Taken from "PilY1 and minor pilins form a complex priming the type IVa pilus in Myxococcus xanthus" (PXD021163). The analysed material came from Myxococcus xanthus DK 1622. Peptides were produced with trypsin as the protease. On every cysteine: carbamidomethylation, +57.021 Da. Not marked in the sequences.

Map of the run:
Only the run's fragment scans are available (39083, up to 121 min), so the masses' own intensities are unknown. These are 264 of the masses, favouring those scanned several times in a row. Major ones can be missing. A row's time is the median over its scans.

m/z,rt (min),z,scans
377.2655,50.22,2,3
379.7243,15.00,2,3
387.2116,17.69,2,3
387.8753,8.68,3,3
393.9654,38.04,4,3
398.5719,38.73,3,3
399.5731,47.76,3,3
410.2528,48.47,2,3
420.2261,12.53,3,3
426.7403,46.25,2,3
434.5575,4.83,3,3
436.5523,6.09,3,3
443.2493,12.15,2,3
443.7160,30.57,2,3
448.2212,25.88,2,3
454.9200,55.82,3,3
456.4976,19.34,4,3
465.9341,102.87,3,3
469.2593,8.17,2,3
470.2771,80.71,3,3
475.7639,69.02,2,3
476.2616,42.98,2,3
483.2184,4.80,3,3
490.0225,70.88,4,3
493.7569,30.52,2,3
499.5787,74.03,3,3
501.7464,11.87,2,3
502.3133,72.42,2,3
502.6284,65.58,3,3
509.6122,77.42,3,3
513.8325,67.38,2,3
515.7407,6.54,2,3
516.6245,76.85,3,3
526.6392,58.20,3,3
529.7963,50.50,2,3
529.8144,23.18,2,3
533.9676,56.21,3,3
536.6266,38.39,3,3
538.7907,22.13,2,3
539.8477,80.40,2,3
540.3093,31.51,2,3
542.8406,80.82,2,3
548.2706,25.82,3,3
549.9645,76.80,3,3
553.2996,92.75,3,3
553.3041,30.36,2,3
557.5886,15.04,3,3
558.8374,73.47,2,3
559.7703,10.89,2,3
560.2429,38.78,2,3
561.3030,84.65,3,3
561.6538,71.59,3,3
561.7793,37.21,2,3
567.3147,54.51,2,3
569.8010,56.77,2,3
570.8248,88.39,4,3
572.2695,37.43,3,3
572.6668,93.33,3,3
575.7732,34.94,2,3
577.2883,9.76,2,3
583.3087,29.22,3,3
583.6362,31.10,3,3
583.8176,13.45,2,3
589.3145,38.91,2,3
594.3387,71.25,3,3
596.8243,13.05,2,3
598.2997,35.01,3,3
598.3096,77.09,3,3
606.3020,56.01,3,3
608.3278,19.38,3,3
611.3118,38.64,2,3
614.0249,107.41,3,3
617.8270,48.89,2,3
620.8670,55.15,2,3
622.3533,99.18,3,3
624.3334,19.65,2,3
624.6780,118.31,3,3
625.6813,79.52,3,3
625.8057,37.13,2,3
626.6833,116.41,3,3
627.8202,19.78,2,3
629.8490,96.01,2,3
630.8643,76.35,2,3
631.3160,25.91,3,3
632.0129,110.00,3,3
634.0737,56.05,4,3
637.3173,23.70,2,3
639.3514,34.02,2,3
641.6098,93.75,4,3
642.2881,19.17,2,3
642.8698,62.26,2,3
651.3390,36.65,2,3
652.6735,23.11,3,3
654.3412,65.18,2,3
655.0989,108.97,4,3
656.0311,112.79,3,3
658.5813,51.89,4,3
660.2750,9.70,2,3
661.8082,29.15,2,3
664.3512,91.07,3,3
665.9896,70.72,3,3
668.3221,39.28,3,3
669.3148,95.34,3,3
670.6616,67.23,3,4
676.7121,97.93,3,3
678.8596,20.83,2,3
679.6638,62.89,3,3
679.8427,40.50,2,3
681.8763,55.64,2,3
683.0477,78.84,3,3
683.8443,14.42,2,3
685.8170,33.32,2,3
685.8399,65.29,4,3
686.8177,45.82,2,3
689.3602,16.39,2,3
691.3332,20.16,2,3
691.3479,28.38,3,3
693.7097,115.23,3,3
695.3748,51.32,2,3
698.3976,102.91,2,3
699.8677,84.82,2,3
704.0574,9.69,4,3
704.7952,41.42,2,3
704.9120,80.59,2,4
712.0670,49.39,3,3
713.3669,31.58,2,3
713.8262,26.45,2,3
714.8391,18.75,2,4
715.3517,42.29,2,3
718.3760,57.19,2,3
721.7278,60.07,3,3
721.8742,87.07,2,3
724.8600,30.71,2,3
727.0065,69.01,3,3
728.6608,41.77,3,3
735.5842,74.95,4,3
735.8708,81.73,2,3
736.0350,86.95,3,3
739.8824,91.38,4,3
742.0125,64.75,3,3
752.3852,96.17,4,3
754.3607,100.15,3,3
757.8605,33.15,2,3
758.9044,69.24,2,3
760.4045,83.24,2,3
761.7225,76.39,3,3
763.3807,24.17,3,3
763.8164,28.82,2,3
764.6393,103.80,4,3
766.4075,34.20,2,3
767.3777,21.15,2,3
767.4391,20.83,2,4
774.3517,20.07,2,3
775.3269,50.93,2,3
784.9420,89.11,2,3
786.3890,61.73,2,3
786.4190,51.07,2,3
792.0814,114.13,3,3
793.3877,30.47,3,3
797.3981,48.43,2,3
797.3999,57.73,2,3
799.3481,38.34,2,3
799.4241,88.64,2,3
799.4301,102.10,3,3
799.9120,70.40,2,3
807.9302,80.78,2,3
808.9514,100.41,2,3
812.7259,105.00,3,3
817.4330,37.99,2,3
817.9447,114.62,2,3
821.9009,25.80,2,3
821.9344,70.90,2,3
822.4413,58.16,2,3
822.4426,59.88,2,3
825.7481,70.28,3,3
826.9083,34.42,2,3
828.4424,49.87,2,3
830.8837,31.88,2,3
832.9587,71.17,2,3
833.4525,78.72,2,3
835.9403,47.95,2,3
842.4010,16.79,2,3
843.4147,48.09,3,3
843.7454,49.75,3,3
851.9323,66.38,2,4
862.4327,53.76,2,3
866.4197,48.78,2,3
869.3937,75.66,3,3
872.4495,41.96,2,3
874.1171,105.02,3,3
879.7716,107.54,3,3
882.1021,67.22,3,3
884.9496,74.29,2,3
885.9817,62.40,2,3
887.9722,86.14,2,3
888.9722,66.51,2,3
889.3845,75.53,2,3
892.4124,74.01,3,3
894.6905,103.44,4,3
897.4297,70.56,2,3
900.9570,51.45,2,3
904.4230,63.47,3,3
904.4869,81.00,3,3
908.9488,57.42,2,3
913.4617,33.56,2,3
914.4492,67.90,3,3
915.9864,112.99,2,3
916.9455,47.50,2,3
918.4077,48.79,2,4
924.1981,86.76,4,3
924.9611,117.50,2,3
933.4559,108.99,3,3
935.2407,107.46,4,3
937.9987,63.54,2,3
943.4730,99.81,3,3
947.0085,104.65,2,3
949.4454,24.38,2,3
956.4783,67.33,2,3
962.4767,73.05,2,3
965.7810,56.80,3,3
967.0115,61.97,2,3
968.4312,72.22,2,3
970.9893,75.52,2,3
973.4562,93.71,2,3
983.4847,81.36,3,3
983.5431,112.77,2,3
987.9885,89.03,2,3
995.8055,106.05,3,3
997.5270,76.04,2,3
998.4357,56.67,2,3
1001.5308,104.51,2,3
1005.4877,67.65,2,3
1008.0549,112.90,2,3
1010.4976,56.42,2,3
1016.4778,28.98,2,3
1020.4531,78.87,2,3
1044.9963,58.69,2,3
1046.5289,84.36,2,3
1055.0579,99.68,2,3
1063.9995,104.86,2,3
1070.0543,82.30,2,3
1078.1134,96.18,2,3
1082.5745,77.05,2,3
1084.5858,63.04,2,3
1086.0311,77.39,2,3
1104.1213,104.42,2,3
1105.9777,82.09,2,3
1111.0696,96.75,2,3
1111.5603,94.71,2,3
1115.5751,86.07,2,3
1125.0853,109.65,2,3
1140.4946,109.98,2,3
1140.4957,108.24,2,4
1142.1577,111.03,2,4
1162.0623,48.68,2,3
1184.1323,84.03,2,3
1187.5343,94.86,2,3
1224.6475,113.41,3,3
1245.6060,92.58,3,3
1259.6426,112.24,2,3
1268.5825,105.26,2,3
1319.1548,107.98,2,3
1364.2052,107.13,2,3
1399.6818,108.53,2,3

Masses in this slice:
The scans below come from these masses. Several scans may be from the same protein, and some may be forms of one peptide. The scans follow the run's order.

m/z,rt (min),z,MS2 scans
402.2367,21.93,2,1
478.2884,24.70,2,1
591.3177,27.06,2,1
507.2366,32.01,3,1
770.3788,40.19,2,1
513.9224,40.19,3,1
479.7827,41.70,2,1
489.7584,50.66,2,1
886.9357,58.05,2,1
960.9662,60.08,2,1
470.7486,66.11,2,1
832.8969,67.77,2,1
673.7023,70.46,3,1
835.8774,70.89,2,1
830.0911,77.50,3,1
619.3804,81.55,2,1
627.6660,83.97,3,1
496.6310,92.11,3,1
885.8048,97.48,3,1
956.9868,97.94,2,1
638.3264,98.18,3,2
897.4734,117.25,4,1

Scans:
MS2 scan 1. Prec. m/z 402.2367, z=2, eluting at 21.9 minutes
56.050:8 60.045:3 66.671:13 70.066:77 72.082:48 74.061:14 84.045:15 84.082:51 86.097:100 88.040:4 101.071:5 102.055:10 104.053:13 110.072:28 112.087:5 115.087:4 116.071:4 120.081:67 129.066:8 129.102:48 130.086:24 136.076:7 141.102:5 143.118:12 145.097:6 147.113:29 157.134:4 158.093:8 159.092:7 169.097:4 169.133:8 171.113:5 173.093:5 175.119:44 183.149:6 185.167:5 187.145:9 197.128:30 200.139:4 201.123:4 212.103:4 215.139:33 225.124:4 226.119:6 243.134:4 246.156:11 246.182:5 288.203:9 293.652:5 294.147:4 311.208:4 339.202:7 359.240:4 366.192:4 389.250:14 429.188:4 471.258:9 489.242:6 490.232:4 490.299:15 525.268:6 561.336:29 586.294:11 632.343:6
Assignments: 175.119 y_1 +R; 288.203 y_2 +L; 389.250 y_3 +T; 490.299 y_4 +T; 561.336 y_5 +A; 243.134 b_2 +EI; 158.093 y_1-17; 225.124 b_2-18; 102.055 a_1; 215.139 a_2; 74.061 imm(T); 84.045 imm(E-18); 86.097 imm(L/I); 112.087 imm(R-17)
Shortlist:
1. EIATTLR [98%]
Protein: PBS lyase HEAT repeat-like domain protein (MXAN_5192, Q1D1X8)

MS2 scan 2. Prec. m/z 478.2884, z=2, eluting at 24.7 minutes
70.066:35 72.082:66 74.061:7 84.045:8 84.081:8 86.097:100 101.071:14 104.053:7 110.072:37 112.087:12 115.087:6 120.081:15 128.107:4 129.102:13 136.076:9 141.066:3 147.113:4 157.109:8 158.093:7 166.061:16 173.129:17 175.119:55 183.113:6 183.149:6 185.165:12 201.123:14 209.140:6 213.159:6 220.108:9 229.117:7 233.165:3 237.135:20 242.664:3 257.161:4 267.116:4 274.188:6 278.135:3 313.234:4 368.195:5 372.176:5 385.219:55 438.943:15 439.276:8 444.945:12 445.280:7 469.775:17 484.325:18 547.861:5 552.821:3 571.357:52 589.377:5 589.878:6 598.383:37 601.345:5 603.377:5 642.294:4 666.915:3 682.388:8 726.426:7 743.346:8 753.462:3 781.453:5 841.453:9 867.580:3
Assignments: 175.119 y_1 +R; 274.188 y_2 +V; 571.357 y_5 +PSL; 385.219 b_3 +RID; 682.388 b_6 +PSL; 781.453 b_7 +V; 157.109 y_1-18; 158.093 y_1-17; 257.161 y_2-17; 368.195 b_3-17; 753.462 a_7; 469.775 prec-17(2+); 173.129 SL-28 internal; 183.113 SL-18 internal; 185.165 LV-28 internal; 201.123 SL internal; 213.159 LV internal; 229.117 ID internal; 70.066 imm(P); 72.082 imm(V); 86.097 imm(L/I); 112.087 imm(R-17)
Shortlist:
1. RIDPSLVR [90%]
Protein: DUF885 domain-containing protein (MXAN_2860, Q1D8F2)

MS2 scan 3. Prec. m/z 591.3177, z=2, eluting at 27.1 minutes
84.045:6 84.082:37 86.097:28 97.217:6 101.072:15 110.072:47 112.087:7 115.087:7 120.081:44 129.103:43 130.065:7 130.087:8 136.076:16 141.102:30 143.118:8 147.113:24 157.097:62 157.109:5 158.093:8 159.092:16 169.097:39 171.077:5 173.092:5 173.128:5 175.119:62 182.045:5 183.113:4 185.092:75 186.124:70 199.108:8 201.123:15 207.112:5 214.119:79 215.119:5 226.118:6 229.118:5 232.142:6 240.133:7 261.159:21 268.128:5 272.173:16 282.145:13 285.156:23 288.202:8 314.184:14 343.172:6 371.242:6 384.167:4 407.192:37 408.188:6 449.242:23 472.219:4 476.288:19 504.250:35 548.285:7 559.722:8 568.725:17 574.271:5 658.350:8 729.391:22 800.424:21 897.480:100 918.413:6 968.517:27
Assignments: 175.119 y_1 +R; 272.173 y_2 +P; 371.242 y_3 +V; 658.350 y_6 +SAE; 729.391 y_7 +A; 800.424 y_8 +A; 897.480 y_9 +P; 449.242 y_9(2+); 968.517 y_10 +A; 214.119 b_2 +NV; 285.156 b_3 +A; 157.109 y_1-18; 158.093 y_1-17; 268.128 b_3-17; 186.124 a_2; 240.133 APA internal; 84.045 imm(E-18); 112.087 imm(R-17)
Shortlist:
1. NVAPAASAEVPR [99%]
Protein: ABC transporter, permease protein (MXAN_5713, Q1D0H2)

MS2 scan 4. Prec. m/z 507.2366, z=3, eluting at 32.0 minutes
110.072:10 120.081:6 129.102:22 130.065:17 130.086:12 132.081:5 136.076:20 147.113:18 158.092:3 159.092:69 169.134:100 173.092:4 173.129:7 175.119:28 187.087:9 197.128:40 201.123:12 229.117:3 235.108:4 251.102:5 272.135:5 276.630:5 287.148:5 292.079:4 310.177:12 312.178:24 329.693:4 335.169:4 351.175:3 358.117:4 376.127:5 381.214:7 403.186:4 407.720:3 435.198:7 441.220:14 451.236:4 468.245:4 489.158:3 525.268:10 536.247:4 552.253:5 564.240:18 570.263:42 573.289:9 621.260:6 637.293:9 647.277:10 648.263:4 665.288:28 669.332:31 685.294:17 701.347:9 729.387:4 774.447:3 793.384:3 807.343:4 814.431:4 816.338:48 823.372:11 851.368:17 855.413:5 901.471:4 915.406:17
Assignments: 175.119 y_1 +R; 312.178 y_2 +H; 441.220 y_3 +E; 570.263 y_4 +E; 669.332 y_5 +V; 335.169 y_5(2+); 855.413 y_6 +W; 272.135 b_2 +RD; 435.198 b_3 +Y; 564.240 b_4 +E; 665.288 b_5 +T; 851.368 b_6 +W; 158.092 y_1-17; 552.253 y_4-18; 276.630 y_4-18(2+); 647.277 b_5-18; 648.263 b_5-17; 536.247 a_4; 637.293 a_5; 823.372 a_6; 201.123 VE-28 internal; 229.117 VE internal; 110.072 imm(H); 136.076 imm(Y); 159.092 imm(W)
Shortlist:
1. RDYETWVEEHR [99%]
Protein: DUF885 domain-containing protein (MXAN_2860, Q1D8F2)

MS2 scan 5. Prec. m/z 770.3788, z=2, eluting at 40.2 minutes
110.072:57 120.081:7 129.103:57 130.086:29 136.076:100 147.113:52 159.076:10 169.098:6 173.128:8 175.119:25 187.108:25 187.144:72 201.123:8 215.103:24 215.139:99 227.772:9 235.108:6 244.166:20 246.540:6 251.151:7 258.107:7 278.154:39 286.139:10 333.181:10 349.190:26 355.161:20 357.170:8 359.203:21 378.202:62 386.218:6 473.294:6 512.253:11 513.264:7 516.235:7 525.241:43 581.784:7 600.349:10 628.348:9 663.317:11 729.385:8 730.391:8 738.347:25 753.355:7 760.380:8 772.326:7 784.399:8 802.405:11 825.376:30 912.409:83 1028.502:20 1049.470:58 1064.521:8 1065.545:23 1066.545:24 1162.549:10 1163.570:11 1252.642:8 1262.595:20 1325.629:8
Assignments: 147.113 y_1 +K; 278.154 y_2 +M; 349.190 y_3 +A; 512.253 y_4 +Y; 738.347 y_6 +PE; 825.376 y_7 +S; 912.409 y_8 +S; 1049.470 y_9 +H; 525.241 y_9(2+); 1162.549 y_10 +L; 581.784 y_10(2+); 1325.629 y_11 +Y; 663.317 y_11(2+); 215.139 b_2 +TL; 378.202 b_3 +Y; 628.348 b_5 +LH; 802.405 b_7 +SS; 1028.502 b_9 +PE; 1262.595 b_11 +YA; 129.103 y_1-18; 130.086 y_1-17; 516.235 y_9-18(2+); 784.399 b_7-18; 187.144 a_2; 600.349 a_5; 235.108 YA internal; 251.151 LH internal; 110.072 imm(H); 136.076 imm(Y)
Shortlist:
1. TLYLHSSPEYAMK [99%]
Protein: Lysyl-tRNA synthetase-related protein GenX (MXAN_5579, Q1D0V5)

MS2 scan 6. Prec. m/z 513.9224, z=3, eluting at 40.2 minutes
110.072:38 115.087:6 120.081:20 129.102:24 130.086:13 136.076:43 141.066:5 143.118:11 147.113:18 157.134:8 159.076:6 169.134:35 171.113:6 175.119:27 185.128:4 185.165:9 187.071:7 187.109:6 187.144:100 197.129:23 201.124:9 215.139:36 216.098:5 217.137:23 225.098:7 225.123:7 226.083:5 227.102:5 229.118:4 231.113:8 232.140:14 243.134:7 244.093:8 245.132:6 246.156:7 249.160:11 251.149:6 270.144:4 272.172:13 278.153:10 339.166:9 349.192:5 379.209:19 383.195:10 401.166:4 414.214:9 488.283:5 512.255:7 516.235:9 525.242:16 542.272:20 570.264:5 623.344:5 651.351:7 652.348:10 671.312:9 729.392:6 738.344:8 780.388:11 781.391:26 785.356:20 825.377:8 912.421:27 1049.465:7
Same neutral mass as scan 5, at another charge and at about the same time. Recurring here: scan 5's y_2, y_3, y_4, y_6, y_7, y_8, y_9 and y_9(2+).
Assignments: 147.113 y_1 +K; 278.153 y_2 +M; 349.192 y_3 +A; 512.255 y_4 +Y; 738.344 y_6 +PE; 825.377 y_7 +S; 912.421 y_8 +S; 1049.465 y_9 +H; 525.242 y_9(2+); 215.139 b_2 +TL; 129.102 y_1-18; 130.086 y_1-17; 516.235 y_9-18(2+); 197.129 b_2-18; 187.144 a_2; 225.098 HS internal; 227.102 PE internal; 251.149 LH internal; 401.166 SSPE internal; 414.214 YLH internal; 110.072 imm(H); 136.076 imm(Y)
Shortlist:
1. TLYLHSSPEYAMK [99%]
Protein: Lysyl-tRNA synthetase-related protein GenX (MXAN_5579, Q1D0V5)

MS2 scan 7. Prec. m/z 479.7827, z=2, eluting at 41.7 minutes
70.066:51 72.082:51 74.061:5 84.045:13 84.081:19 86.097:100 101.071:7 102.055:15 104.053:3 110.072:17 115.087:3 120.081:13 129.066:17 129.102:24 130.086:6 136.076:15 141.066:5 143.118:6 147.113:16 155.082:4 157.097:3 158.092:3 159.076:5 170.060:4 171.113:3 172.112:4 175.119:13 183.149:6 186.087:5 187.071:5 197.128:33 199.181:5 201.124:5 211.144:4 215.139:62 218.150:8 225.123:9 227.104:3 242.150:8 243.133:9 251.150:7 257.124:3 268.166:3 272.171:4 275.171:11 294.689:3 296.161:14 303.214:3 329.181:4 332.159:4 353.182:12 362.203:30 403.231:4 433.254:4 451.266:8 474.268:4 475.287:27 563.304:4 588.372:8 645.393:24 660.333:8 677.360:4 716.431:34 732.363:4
Assignments: 147.113 y_1 +K; 218.150 y_2 +A; 275.171 y_3 +G; 362.203 y_4 +S; 475.287 y_5 +I; 588.372 y_6 +L; 294.689 y_6(2+); 645.393 y_7 +G; 716.431 y_8 +A; 243.133 b_2 +EI; 129.102 y_1-18; 130.086 y_1-17; 201.124 y_2-17; 225.123 b_2-18; 296.161 b_3-18; 353.182 b_4-18; 102.055 a_1; 215.139 a_2; 101.071 AG-28 internal; 129.066 AG internal; 143.118 GL-28 internal; 171.113 GL internal; 242.150 IAG internal; 329.181 ISGA internal; 84.045 imm(E-18); 84.081 imm(K-17); 86.097 imm(L/I)
Shortlist:
1. EIAGLISGAK [99%]
Protein: Hydrolase, alpha/beta fold family (MXAN_3278, Q1D796)

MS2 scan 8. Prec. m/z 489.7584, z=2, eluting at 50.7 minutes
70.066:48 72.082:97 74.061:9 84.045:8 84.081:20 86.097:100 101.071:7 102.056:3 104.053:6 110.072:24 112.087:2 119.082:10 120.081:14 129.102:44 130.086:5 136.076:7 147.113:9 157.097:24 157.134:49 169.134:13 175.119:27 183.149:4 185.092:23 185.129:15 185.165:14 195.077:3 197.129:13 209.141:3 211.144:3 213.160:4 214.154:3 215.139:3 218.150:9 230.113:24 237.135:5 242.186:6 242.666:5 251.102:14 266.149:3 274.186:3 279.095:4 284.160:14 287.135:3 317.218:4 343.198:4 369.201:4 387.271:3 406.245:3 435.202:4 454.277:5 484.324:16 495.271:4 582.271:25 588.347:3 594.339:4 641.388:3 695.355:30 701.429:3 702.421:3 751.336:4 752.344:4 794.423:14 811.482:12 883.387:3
Assignments: 175.119 y_1 +R; 435.202 y_3 +ME; 582.271 y_4 +F; 695.355 y_5 +I; 794.423 y_6 +V; 185.092 b_2 +SP; 284.160 b_3 +V; 287.135 y_2-17; 266.149 b_3-18; 157.097 a_2; 169.134 PV-28 internal; 185.165 VI-28 internal; 197.129 PV internal; 213.160 VI internal; 70.066 imm(P); 72.082 imm(V); 84.045 imm(E-18); 86.097 imm(L/I); 102.056 imm(E); 104.053 imm(M); 112.087 imm(R-17); 120.081 imm(F)
Shortlist:
1. SPVIFMER [99%]
Protein: Uncharacterized protein (MXAN_5989, Q1CZP9)

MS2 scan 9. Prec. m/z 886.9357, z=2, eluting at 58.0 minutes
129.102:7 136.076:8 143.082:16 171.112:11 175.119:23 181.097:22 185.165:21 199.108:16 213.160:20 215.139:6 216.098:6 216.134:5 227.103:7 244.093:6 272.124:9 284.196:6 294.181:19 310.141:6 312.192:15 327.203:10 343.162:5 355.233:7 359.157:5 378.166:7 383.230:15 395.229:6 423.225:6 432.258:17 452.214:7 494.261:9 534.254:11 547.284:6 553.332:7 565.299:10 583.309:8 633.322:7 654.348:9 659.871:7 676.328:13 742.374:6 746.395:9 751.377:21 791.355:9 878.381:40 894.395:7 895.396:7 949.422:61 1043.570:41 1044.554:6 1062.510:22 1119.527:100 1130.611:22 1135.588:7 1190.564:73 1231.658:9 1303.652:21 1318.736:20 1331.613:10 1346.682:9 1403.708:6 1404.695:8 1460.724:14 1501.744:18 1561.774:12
Assignments: 175.119 y_1 +R; 432.258 y_4 +SAV; 547.284 y_5 +D; 676.328 y_6 +E; 791.355 y_7 +D; 878.381 y_8 +S; 949.422 y_9 +A; 1062.510 y_10 +L; 1119.527 y_11 +G; 1190.564 y_12 +A; 1303.652 y_13 +L; 1404.695 y_14 +T; 1501.744 y_15 +P; 751.377 y_15(2+); 143.082 b_2 +AA; 272.124 b_3 +E; 583.309 b_6 +PTL; 654.348 b_7 +A; 742.374 y_15-18(2+); 452.214 b_5-18; 565.299 b_6-18; 171.112 GL internal; 181.097 PT-18 internal; 199.108 PT internal; 215.139 TL internal; 227.103 EP internal; 294.181 PTL-18 internal; 312.192 PTL internal; 355.233 LAGL internal; 383.230 PTLA internal; 553.332 PTLAGL internal
Shortlist:
1. AAEPTLAGLASDEDSAVR [99%]
Protein: PBS lyase HEAT repeat-like domain protein (MXAN_5192, Q1D1X8)

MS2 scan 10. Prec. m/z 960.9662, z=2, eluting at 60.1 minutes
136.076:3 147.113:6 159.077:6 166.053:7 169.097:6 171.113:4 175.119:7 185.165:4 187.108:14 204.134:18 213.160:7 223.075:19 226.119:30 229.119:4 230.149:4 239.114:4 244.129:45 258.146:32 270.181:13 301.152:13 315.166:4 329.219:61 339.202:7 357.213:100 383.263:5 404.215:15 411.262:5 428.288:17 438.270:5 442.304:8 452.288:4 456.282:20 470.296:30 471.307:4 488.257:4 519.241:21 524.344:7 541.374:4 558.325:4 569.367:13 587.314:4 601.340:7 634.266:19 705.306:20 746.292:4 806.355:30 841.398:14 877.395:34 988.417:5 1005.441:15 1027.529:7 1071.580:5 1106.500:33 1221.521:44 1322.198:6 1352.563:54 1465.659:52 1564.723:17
Assignments: 147.113 y_1 +K; 204.134 y_2 +G; 404.215 y_4 +AE; 519.241 y_5 +D; 634.266 y_6 +D; 705.306 y_7 +A; 806.355 y_8 +T; 877.395 y_9 +A; 1005.441 y_10 +Q; 1106.500 y_11 +T; 1221.521 y_12 +D; 1352.563 y_13 +M; 1465.659 y_14 +L; 1564.723 y_15 +V; 187.108 b_2 +VS; 244.129 b_3 +G; 357.213 b_4 +L; 456.282 b_5 +V; 569.367 b_6 +L; 315.166 y_3-18; 988.417 y_10-17; 169.097 b_2-18; 226.119 b_3-18; 339.202 b_4-18; 438.270 b_5-18; 329.219 a_4; 428.288 a_5; 541.374 a_6; 171.113 GL internal; 185.165 LV-28 internal; 213.160 LV internal; 258.146 SGL internal; 270.181 GLV internal; 301.152 TQA internal; 383.263 GLVL internal
Shortlist:
1. VSGLVLMDTQATADDAEGK [99%]
Protein: Hydrolase, alpha/beta fold family (MXAN_3278, Q1D796)

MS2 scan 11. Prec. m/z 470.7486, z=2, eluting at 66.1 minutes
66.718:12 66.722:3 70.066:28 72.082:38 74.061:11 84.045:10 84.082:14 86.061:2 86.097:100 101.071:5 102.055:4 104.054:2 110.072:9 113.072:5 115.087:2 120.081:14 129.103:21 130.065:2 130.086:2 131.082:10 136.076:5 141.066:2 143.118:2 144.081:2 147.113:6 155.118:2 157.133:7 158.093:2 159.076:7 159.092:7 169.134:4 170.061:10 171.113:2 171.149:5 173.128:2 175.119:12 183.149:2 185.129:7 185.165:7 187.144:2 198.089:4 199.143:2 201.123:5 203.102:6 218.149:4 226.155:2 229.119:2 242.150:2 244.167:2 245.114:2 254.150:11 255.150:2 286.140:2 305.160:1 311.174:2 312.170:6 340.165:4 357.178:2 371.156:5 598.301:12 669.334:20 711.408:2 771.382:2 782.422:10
Assignments: 175.119 y_1 +R; 598.301 y_4 +EFF; 669.334 y_5 +A; 782.422 y_6 +L; 159.076 b_2 +GT; 158.093 y_1-17; 305.160 y_2-17; 141.066 b_2-18; 254.150 b_3-18; 131.082 a_2; 244.167 a_3; 157.133 LA-28 internal; 185.129 LA internal; 74.061 imm(T); 84.045 imm(E-18); 86.097 imm(L/I); 102.055 imm(E); 120.081 imm(F)
Shortlist:
1. GTLAEFFR [99%]
Protein: DUF885 domain-containing protein (MXAN_2860, Q1D8F2)

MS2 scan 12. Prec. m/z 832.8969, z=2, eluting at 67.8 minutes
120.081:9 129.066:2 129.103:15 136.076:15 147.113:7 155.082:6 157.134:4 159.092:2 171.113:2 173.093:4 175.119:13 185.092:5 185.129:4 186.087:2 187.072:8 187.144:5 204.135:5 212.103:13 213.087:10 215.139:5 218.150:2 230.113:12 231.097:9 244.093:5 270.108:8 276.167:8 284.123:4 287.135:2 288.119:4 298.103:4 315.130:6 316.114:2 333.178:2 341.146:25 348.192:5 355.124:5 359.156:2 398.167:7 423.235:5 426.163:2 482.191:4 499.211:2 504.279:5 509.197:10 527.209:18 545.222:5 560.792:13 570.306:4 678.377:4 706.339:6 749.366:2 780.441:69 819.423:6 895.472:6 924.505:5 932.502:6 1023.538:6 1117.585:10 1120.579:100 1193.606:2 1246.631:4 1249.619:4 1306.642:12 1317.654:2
Assignments: 175.119 y_1 +R; 276.167 y_2 +T; 423.235 y_3 +F; 570.306 y_4 +F; 780.441 y_6 +PL; 895.472 y_7 +D; 1023.538 y_9 +GA; 1120.579 y_10 +P; 560.792 y_10(2+); 1249.619 y_11 +E; 1306.642 y_12 +G; 129.066 b_2 +GA; 230.113 b_3 +T; 359.156 b_4 +E; 545.222 b_6 +GE; 212.103 b_3-18; 341.146 b_4-18; 398.167 b_5-18; 527.209 b_6-18; 155.082 PG internal; 173.093 AT internal; 185.092 DP-28 internal; 187.072 EG internal; 213.087 DP internal; 231.097 TE internal; 244.093 GAD internal; 270.108 TEG-18 internal; 284.123 GEP internal; 288.119 TEG internal; 298.103 EGE-18 internal; 316.114 EGE internal; 120.081 imm(F)
Shortlist:
1. GATEGEPGADPLFFTR [99%]
Protein: Lysyl-tRNA synthetase-related protein GenX (MXAN_5579, Q1D0V5)

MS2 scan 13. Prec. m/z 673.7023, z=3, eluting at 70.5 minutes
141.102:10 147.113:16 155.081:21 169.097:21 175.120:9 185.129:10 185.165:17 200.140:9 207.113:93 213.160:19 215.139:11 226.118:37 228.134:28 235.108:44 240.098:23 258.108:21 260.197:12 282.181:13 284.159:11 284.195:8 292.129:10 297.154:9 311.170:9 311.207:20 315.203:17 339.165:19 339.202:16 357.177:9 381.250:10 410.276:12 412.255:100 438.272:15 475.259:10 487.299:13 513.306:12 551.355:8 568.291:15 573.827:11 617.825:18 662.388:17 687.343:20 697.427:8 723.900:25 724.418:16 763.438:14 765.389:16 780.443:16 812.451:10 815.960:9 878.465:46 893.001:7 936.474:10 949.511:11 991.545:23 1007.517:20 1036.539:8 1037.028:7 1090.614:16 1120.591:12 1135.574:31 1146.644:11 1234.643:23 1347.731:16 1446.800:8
Assignments: 147.113 y_1 +K; 315.203 y_3 +PA; 412.255 y_4 +P; 513.306 y_5 +T; 697.427 y_7 +AL; 812.451 y_8 +D; 949.511 y_9 +H; 475.259 y_9(2+); 1135.574 y_11 +GE; 568.291 y_11(2+); 1234.643 y_12 +V; 617.825 y_12(2+); 1347.731 y_13 +I; 1446.800 y_14 +V; 723.900 y_14(2+); 780.443 y_15(2+) +L; 815.960 y_16(2+) +A; 893.001 y_18(2+) +GP; 235.108 b_2 +YA; 292.129 b_3 +G; 200.140 y_2-18; 207.113 a_2; 141.102 PA-28 internal; 155.081 GP internal; 169.097 PA internal; 185.129 AL internal; 185.165 LV-28 internal; 213.160 LV internal; 215.139 LT internal; 226.118 AGP internal; 282.181 PAL internal; 284.195 ALV internal; 297.154 AGPA internal; 339.202 GPAL internal; 381.250 PALV internal
Shortlist:
1. YAGPALVIVGEHDALTPPAK [65%]
2. YAGPALVIVGEHDAITPPAK [30%]
The I/L forms fit the peaks equally well.
Protein: Hydrolase, alpha/beta fold family (MXAN_3278, Q1D796)
Likely also present: EQVIDTPFGTLK [z=2] - 258.108 b_2; 260.197 y_2; 357.177 b_3; 662.388 y_6; 763.438 y_7; 878.465 y_8; 991.545 y_9; 1090.614 y_10

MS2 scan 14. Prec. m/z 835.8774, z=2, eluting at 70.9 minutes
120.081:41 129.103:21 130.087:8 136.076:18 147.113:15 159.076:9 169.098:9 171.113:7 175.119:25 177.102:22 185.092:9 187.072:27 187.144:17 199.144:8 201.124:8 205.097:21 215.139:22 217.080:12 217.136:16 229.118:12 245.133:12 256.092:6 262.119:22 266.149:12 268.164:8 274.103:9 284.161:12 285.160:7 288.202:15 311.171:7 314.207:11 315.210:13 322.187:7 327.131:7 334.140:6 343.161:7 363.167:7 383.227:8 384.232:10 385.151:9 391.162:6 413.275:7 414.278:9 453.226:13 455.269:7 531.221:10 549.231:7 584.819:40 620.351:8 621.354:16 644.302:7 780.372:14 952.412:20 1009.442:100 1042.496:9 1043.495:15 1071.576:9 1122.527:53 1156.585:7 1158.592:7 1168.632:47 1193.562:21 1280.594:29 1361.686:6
Assignments: 175.119 y_1 +R; 322.187 y_2 +F; 453.226 y_3 +M; 780.372 y_6 +PTE; 952.412 y_8 +DG; 1009.442 y_9 +G; 1122.527 y_10 +L; 1193.562 y_11 +A; 1280.594 y_12 +S; 205.097 b_2 +GF; 262.119 b_3 +G; 391.162 b_4 +E; 549.231 b_6 +SA; 531.221 b_6-18; 644.302 b_7-18; 177.102 a_2; 363.167 a_4; 159.076 SA internal; 171.113 LG internal; 187.072 GE internal; 217.080 ES internal; 256.092 GES-18 internal; 274.103 GES internal; 327.131 GDGP internal; 334.140 FGE internal; 343.161 LGDG internal; 120.081 imm(F)
Shortlist:
1. GFGESALGDGPTEMFR [99%]
Protein: Hydrolase, alpha/beta fold family (MXAN_3278, Q1D796)

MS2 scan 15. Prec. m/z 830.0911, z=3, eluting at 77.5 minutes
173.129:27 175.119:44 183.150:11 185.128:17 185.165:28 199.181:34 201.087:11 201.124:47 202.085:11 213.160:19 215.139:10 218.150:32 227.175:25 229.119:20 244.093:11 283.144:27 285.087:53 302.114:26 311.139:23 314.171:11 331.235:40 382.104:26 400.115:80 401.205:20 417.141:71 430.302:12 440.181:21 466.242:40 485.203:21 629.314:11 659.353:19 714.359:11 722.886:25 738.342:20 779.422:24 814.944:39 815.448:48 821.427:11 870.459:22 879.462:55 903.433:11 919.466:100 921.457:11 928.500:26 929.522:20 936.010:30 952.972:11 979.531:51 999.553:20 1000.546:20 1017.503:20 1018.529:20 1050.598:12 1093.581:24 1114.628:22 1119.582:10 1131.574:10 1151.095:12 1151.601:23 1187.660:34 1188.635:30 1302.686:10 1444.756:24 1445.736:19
Assignments: 218.150 y_2 +AK; 331.235 y_3 +L; 430.302 y_4 +V; 1050.598 y_9; 1187.660 y_10 +H; 1302.686 y_11 +D; 1444.756 y_13 +AA; 722.886 y_13(2+); 779.422 y_14(2+) +I; 814.944 y_15(2+) +A; 879.462 y_16(2+) +E; 936.010 y_17(2+) +L; 979.531 y_18(2+) +S; 1093.581 y_20(2+) +DL; 1151.095 y_21(2+) +D; 302.114 b_2 +WD; 417.141 b_3 +D; 201.124 y_2-17; 714.359 y_13-17(2+); 870.459 y_16-18(2+); 314.171 LEA internal; 401.205 SLEA internal; 815.448 y_15(2+)+i; 1151.601 y_21(2+)+i
Shortlist:
1. WDDLSLEAIAADHQHNLQVLAK at M+1 [99%]
Protein: DUF885 domain-containing protein (MXAN_2860, Q1D8F2)

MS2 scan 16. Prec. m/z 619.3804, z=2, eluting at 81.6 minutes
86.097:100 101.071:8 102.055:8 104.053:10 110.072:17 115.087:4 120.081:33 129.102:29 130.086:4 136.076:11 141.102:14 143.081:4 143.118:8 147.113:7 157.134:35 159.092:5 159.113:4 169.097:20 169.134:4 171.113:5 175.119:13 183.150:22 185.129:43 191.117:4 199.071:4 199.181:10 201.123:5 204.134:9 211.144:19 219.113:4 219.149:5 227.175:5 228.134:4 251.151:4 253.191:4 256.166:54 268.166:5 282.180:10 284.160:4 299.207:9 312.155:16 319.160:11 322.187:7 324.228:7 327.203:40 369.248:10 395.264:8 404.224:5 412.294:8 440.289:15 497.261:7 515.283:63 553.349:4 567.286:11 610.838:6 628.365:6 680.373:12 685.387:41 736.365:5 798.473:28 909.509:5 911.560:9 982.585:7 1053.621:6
Assignments: 147.113 y_1 +K; 204.134 y_2 +G; 319.160 y_3 +D; 515.283 y_5 +PV; 628.365 y_6 +L; 685.387 y_7 +G; 798.473 y_8 +I; 911.560 y_9 +L; 982.585 y_10 +A; 1053.621 y_11 +A; 185.129 b_2 +AL; 256.166 b_3 +A; 327.203 b_4 +A; 440.289 b_5 +L; 129.102 y_1-18; 130.086 y_1-17; 157.134 a_2; 299.207 a_4; 412.294 a_5; 115.087 AA-28 internal; 143.081 AA internal; 143.118 IG-28 internal; 171.113 IG internal; 183.150 LP-28 internal; 199.181 LI-28 internal; 211.144 LP internal; 227.175 LI internal; 268.166 GLP internal; 312.155 PVD internal; 369.248 LAAL internal; 86.097 imm(L/I)
Shortlist:
1. ALAALIGLPVDGK [99%]
Protein: Uncharacterized protein (MXAN_7065, Q1CWP5)

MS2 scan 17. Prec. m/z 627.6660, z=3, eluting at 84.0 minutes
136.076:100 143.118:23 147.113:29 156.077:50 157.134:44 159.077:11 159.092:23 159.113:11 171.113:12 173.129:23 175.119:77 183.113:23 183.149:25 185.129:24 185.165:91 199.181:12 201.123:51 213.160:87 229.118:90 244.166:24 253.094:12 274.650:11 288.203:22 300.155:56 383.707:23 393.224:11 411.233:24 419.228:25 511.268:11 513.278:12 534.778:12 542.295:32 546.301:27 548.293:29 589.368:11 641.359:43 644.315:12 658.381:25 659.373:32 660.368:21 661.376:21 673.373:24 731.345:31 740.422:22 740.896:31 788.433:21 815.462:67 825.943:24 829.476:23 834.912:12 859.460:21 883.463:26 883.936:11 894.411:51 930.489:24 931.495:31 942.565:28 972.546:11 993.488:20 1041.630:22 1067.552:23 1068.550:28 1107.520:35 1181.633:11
Assignments: 156.077 y_1 +H; 411.233 y_4 +ALA; 548.293 y_5 +H; 274.650 y_5(2+); 661.376 y_6 +L; 644.315 b_5; 731.345 b_6 +S; 894.411 b_7 +Y; 993.488 b_8 +V; 1107.520 b_9 +N; 393.224 y_4-18; 136.076 imm(Y); 159.092 imm(W)
Shortlist:
1. RVWSDSYVNLLHALAH [99%]
Protein: Membrane protein (MXAN_2275, Q1DA27)

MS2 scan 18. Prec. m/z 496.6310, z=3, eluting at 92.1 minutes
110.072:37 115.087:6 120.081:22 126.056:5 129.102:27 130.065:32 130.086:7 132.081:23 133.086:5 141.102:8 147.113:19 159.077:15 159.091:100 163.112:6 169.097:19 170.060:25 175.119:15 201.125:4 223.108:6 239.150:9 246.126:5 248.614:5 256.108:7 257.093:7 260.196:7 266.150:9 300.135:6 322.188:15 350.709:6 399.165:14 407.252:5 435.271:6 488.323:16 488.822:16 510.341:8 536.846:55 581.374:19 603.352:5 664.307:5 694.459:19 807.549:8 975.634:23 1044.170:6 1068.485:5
Assignments: 147.113 y_1 +K; 260.196 y_2 +L; 510.341 y_4 +HL; 581.374 y_5 +A; 694.459 y_6 +I; 807.549 y_7 +L; 975.634 y_9 +PA; 488.323 y_9(2+); 536.846 y_10(2+) +P; 129.102 y_1-18; 130.086 y_1-17; 256.108 b_2-18; 246.126 a_2; 141.102 AP-28 internal; 159.077 SA internal; 169.097 AP internal; 266.150 APP internal; 322.188 IAH internal; 435.271 LIAH internal; 110.072 imm(H); 159.091 imm(W); 488.822 y_9(2+)+i
Shortlist:
1. WSAAPPALIAHLLK [99%]
Protein: Uncharacterized protein (MXAN_7065, Q1CWP5)

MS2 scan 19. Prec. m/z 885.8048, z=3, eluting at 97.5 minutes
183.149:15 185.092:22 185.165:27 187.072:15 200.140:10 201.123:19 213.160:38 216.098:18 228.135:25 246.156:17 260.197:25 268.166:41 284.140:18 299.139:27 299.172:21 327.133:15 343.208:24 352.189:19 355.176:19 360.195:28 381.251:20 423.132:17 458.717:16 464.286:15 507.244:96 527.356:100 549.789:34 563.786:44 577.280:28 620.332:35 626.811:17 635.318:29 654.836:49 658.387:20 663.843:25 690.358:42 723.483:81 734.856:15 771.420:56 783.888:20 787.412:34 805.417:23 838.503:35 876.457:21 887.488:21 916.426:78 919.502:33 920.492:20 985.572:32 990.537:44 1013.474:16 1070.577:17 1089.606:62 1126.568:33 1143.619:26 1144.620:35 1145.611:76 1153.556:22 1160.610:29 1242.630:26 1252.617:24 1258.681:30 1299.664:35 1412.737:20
Assignments: 260.197 y_2 +IK; 527.356 y_5 +PAV; 723.483 y_7 +PV; 838.503 y_8 +D; 985.572 y_9 +F; 1145.611 y_10 +C; 1258.681 y_11 +L; 916.426 b_9; 458.717 b_9(2+); 1013.474 b_10 +P; 507.244 b_10(2+); 1126.568 b_11 +I; 563.786 b_11(2+); 620.332 b_12(2+) +L; 663.843 b_13(2+) +S; 919.502 y_17-17(2+); 654.836 b_13-18(2+); 690.358 b_14-18(2+); 185.165 VI-28 internal; 201.123 LS internal; 213.160 VI internal; 268.166 VPA internal; 381.251 PAVI internal; 423.132 CFD internal; 464.286 PVPAV internal
Shortlist:
1. IAHAHAAEDPILSALCFDPVPAVIK [99%]
Protein: Uncharacterized protein (MXAN_7065, Q1CWP5)
Likely also present: TEDLEGTQHVFMDTYAAEPWAPGLAGLPYEAR [z=4] - 246.156 y_2; 635.318 y_5; 805.417 y_7; 876.457 y_8; 1143.619 y_11

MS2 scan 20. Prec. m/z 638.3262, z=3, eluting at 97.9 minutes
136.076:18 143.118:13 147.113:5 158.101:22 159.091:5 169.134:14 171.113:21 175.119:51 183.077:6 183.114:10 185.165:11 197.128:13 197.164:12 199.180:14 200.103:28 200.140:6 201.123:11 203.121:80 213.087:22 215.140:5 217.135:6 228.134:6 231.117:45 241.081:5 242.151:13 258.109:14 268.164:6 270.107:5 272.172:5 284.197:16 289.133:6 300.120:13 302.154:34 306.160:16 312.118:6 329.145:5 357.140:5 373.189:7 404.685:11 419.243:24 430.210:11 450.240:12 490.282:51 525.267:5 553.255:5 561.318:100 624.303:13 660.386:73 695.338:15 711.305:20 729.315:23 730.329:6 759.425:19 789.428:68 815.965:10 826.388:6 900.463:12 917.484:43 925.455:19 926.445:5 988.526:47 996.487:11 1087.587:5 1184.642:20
Assignments: 175.119 y_1 +R; 306.160 y_2 +M; 419.243 y_3 +L; 490.282 y_4 +A; 561.318 y_5 +A; 660.386 y_6 +V; 789.428 y_7 +E; 917.484 y_8 +Q; 988.526 y_9 +A; 1087.587 y_10 +V; 1184.642 y_11 +P; 231.117 b_2 +MV; 302.154 b_3 +A; 373.189 b_4 +A; 430.210 b_5 +G; 729.315 b_8 +PDS; 826.388 b_9 +P; 925.455 b_10 +V; 996.487 b_11 +A; 289.133 y_2-17; 900.463 y_8-17; 450.240 y_8-18(2+); 711.305 b_8-18; 203.121 a_2; 143.118 VA-28 internal; 169.134 PV-28 internal; 171.113 VA internal; 197.128 PV internal; 200.103 AQ internal; 213.087 PD internal; 242.151 VAA internal; 258.109 QE internal; 268.164 PVA internal; 270.107 GPD internal; 300.120 PDS internal; 329.145 AQE internal; 357.140 GPDS internal; 525.267 PVAQE internal
Shortlist:
1. MVAAGPDSPVAQEVAALMR [99%]
Protein: Hydrolase, alpha/beta fold family (MXAN_3278, Q1D796)

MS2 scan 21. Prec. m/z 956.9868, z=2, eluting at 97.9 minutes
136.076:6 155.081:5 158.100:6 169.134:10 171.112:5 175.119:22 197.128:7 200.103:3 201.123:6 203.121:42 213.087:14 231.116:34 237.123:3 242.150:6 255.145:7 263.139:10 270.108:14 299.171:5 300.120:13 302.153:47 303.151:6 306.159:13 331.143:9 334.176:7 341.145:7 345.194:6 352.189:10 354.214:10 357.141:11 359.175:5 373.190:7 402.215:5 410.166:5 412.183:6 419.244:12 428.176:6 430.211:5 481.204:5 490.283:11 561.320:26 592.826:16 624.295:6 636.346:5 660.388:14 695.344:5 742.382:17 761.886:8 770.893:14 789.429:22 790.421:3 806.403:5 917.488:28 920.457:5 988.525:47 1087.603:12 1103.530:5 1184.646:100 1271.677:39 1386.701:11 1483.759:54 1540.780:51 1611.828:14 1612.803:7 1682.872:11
Same neutral mass as scan 20, in a different charge state and at about the same time. Recurring here: scan 20's y_4, y_5, y_6, y_7, y_8, y_9, y_10 and y_11.
Assignments: 175.119 y_1 +R; 306.159 y_2 +M; 419.244 y_3 +L; 490.283 y_4 +A; 561.320 y_5 +A; 660.388 y_6 +V; 789.429 y_7 +E; 917.488 y_8 +Q; 988.525 y_9 +A; 1087.603 y_10 +V; 1184.646 y_11 +P; 592.826 y_11(2+); 1271.677 y_12 +S; 636.346 y_12(2+); 1386.701 y_13 +D; 1483.759 y_14 +P; 742.382 y_14(2+); 1540.780 y_15 +G; 770.893 y_15(2+); 1611.828 y_16 +A; 231.116 b_2 +MV; 302.153 b_3 +A; 373.190 b_4 +A; 430.211 b_5 +G; 402.215 y_3-17; 761.886 y_15-18(2+); 203.121 a_2; 345.194 a_4; 155.081 GP internal; 169.134 PV-28 internal; 171.112 VA internal; 197.128 PV internal; 200.103 AQ internal; 213.087 PD internal; 242.150 VAA internal; 270.108 GPD internal; 299.171 VAQ internal; 300.120 PDS internal; 341.145 AGPD internal; 357.141 GPDS internal
Shortlist:
1. MVAAGPDSPVAQEVAALMR [99%]
Protein: Hydrolase, alpha/beta fold family (MXAN_3278, Q1D796)

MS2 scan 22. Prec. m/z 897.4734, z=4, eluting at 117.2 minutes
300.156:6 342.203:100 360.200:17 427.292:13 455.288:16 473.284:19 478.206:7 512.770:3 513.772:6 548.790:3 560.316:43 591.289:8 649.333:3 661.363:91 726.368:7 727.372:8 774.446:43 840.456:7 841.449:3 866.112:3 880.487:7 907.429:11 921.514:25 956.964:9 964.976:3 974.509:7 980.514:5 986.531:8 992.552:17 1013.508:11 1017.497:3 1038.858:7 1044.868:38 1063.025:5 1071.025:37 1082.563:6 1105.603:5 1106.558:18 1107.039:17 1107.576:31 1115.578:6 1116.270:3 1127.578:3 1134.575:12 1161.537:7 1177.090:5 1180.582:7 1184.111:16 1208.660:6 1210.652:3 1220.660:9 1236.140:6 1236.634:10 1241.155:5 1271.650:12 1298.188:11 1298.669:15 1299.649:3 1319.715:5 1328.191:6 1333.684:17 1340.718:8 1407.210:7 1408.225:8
Assignments: 360.200 y_3 +QGR; 473.284 y_4 +L; 560.316 y_5 +S; 661.363 y_6 +T; 774.446 y_7 +L; 921.514 y_8 +F; 992.552 y_9 +A; 1107.576 y_10 +D; 1220.660 y_11 +L; 1319.715 y_12 +V; 880.487 y_16(2+); 986.531 y_18(2+) +PD; 1236.140 y_22(2+); 1271.650 y_23(2+) +A; 1328.191 y_24(2+) +L; 1044.868 y_29(3+); 1082.563 y_30(3+) +I; 1115.578 y_31(3+) +V; 342.203 b_3 +LEV; 455.288 b_4 +I; 1134.575 b_21(2+); 1184.111 b_22(2+) +V; 1333.684 b_25(2+) +LDA; 1407.210 b_26(2+) +F; 1038.858 b_29(3+) +LTS; 1106.558 y_20-17(2+); 1340.718 b_13-18; 427.292 a_4; 300.156 LDA internal; 478.206 PDAGH internal; 591.289 PDAGHL internal; 1236.634 y_22(2+)+i
Shortlist:
1. LEVIPDAGHLANQEQPDRVNAVLDAFLTSLQGR [99%]
Protein: Hydrolase, alpha/beta fold family (MXAN_3278, Q1D796)

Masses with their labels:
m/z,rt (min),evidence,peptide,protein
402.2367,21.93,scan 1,EIATTLR,PBS lyase HEAT repeat-like domain protein (Q1D1X8)
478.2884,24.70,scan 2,RIDPSLVR,DUF885 domain-containing protein (Q1D8F2)
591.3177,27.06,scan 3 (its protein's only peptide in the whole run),NVAPAASAEVPR,"ABC transporter, permease protein (Q1D0H2) (rests on one peptide)"
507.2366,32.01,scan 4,RDYETWVEEHR,DUF885 domain-containing protein (Q1D8F2)
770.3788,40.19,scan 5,TLYLHSSPEYAMK,Lysyl-tRNA synthetase-related protein GenX (Q1D0V5)
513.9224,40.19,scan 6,TLYLHSSPEYAMK,Lysyl-tRNA synthetase-related protein GenX (Q1D0V5)
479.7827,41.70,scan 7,EIAGLISGAK,"Hydrolase, alpha/beta fold family (Q1D796)"
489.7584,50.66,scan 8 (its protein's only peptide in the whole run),SPVIFMER,Uncharacterized protein (Q1CZP9) (rests on one peptide)
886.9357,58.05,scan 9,AAEPTLAGLASDEDSAVR,PBS lyase HEAT repeat-like domain protein (Q1D1X8)
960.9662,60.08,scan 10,VSGLVLMDTQATADDAEGK,"Hydrolase, alpha/beta fold family (Q1D796)"
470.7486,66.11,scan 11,GTLAEFFR,DUF885 domain-containing protein (Q1D8F2)
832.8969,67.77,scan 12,GATEGEPGADPLFFTR,Lysyl-tRNA synthetase-related protein GenX (Q1D0V5)
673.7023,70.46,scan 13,YAGPALVIVGEHDALTPPAK (I or L uncertain),"Hydrolase, alpha/beta fold family (Q1D796)"
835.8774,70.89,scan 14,GFGESALGDGPTEMFR,"Hydrolase, alpha/beta fold family (Q1D796)"
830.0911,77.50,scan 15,WDDLSLEAIAADHQHNLQVLAK at M+1,DUF885 domain-containing protein (Q1D8F2)
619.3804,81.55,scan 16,ALAALIGLPVDGK,Uncharacterized protein (Q1CWP5)
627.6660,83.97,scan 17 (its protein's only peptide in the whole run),RVWSDSYVNLLHALAH,Membrane protein (Q1DA27) (rests on one peptide)
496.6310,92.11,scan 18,WSAAPPALIAHLLK,Uncharacterized protein (Q1CWP5)
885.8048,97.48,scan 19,IAHAHAAEDPILSALCFDPVPAVIK,Uncharacterized protein (Q1CWP5)
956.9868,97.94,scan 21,MVAAGPDSPVAQEVAALMR,"Hydrolase, alpha/beta fold family (Q1D796)"
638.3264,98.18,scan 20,MVAAGPDSPVAQEVAALMR,"Hydrolase, alpha/beta fold family (Q1D796)"
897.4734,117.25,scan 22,LEVIPDAGHLANQEQPDRVNAVLDAFLTSLQGR,"Hydrolase, alpha/beta fold family (Q1D796)"

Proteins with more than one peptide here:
- Scans 1 and 9: 2 peptides of PBS lyase HEAT repeat-like domain protein (MXAN_5192, Q1D1X8). These scans cover residues 92-98 and 120-137 of its 351 residues.
- Scans 2, 4, 11 and 15: 4 peptides of DUF885 domain-containing protein (MXAN_2860, Q1D8F2). These scans cover residues 61-82, 104-114, 321-328 and 354-361 of its 606 residues.
- Scans 5, 6 and 12: 2 peptides of Lysyl-tRNA synthetase-related protein GenX (MXAN_5579, Q1D0V5). These scans cover residues 77-89 and 148-163 of its 346 residues.
- Scans 7, 10, 13, 14, 20, 21 and 22: 6 peptides of Hydrolase, alpha/beta fold family (MXAN_3278, Q1D796). These scans cover residues 55-70, 110-128, 154-172, 199-218 and 221-263 of its 265 residues.
- Scans 16, 18 and 19: 3 peptides of Uncharacterized protein (MXAN_7065, Q1CWP5). These scans cover residues 192-216, 328-340 and 362-375 of its 404 residues.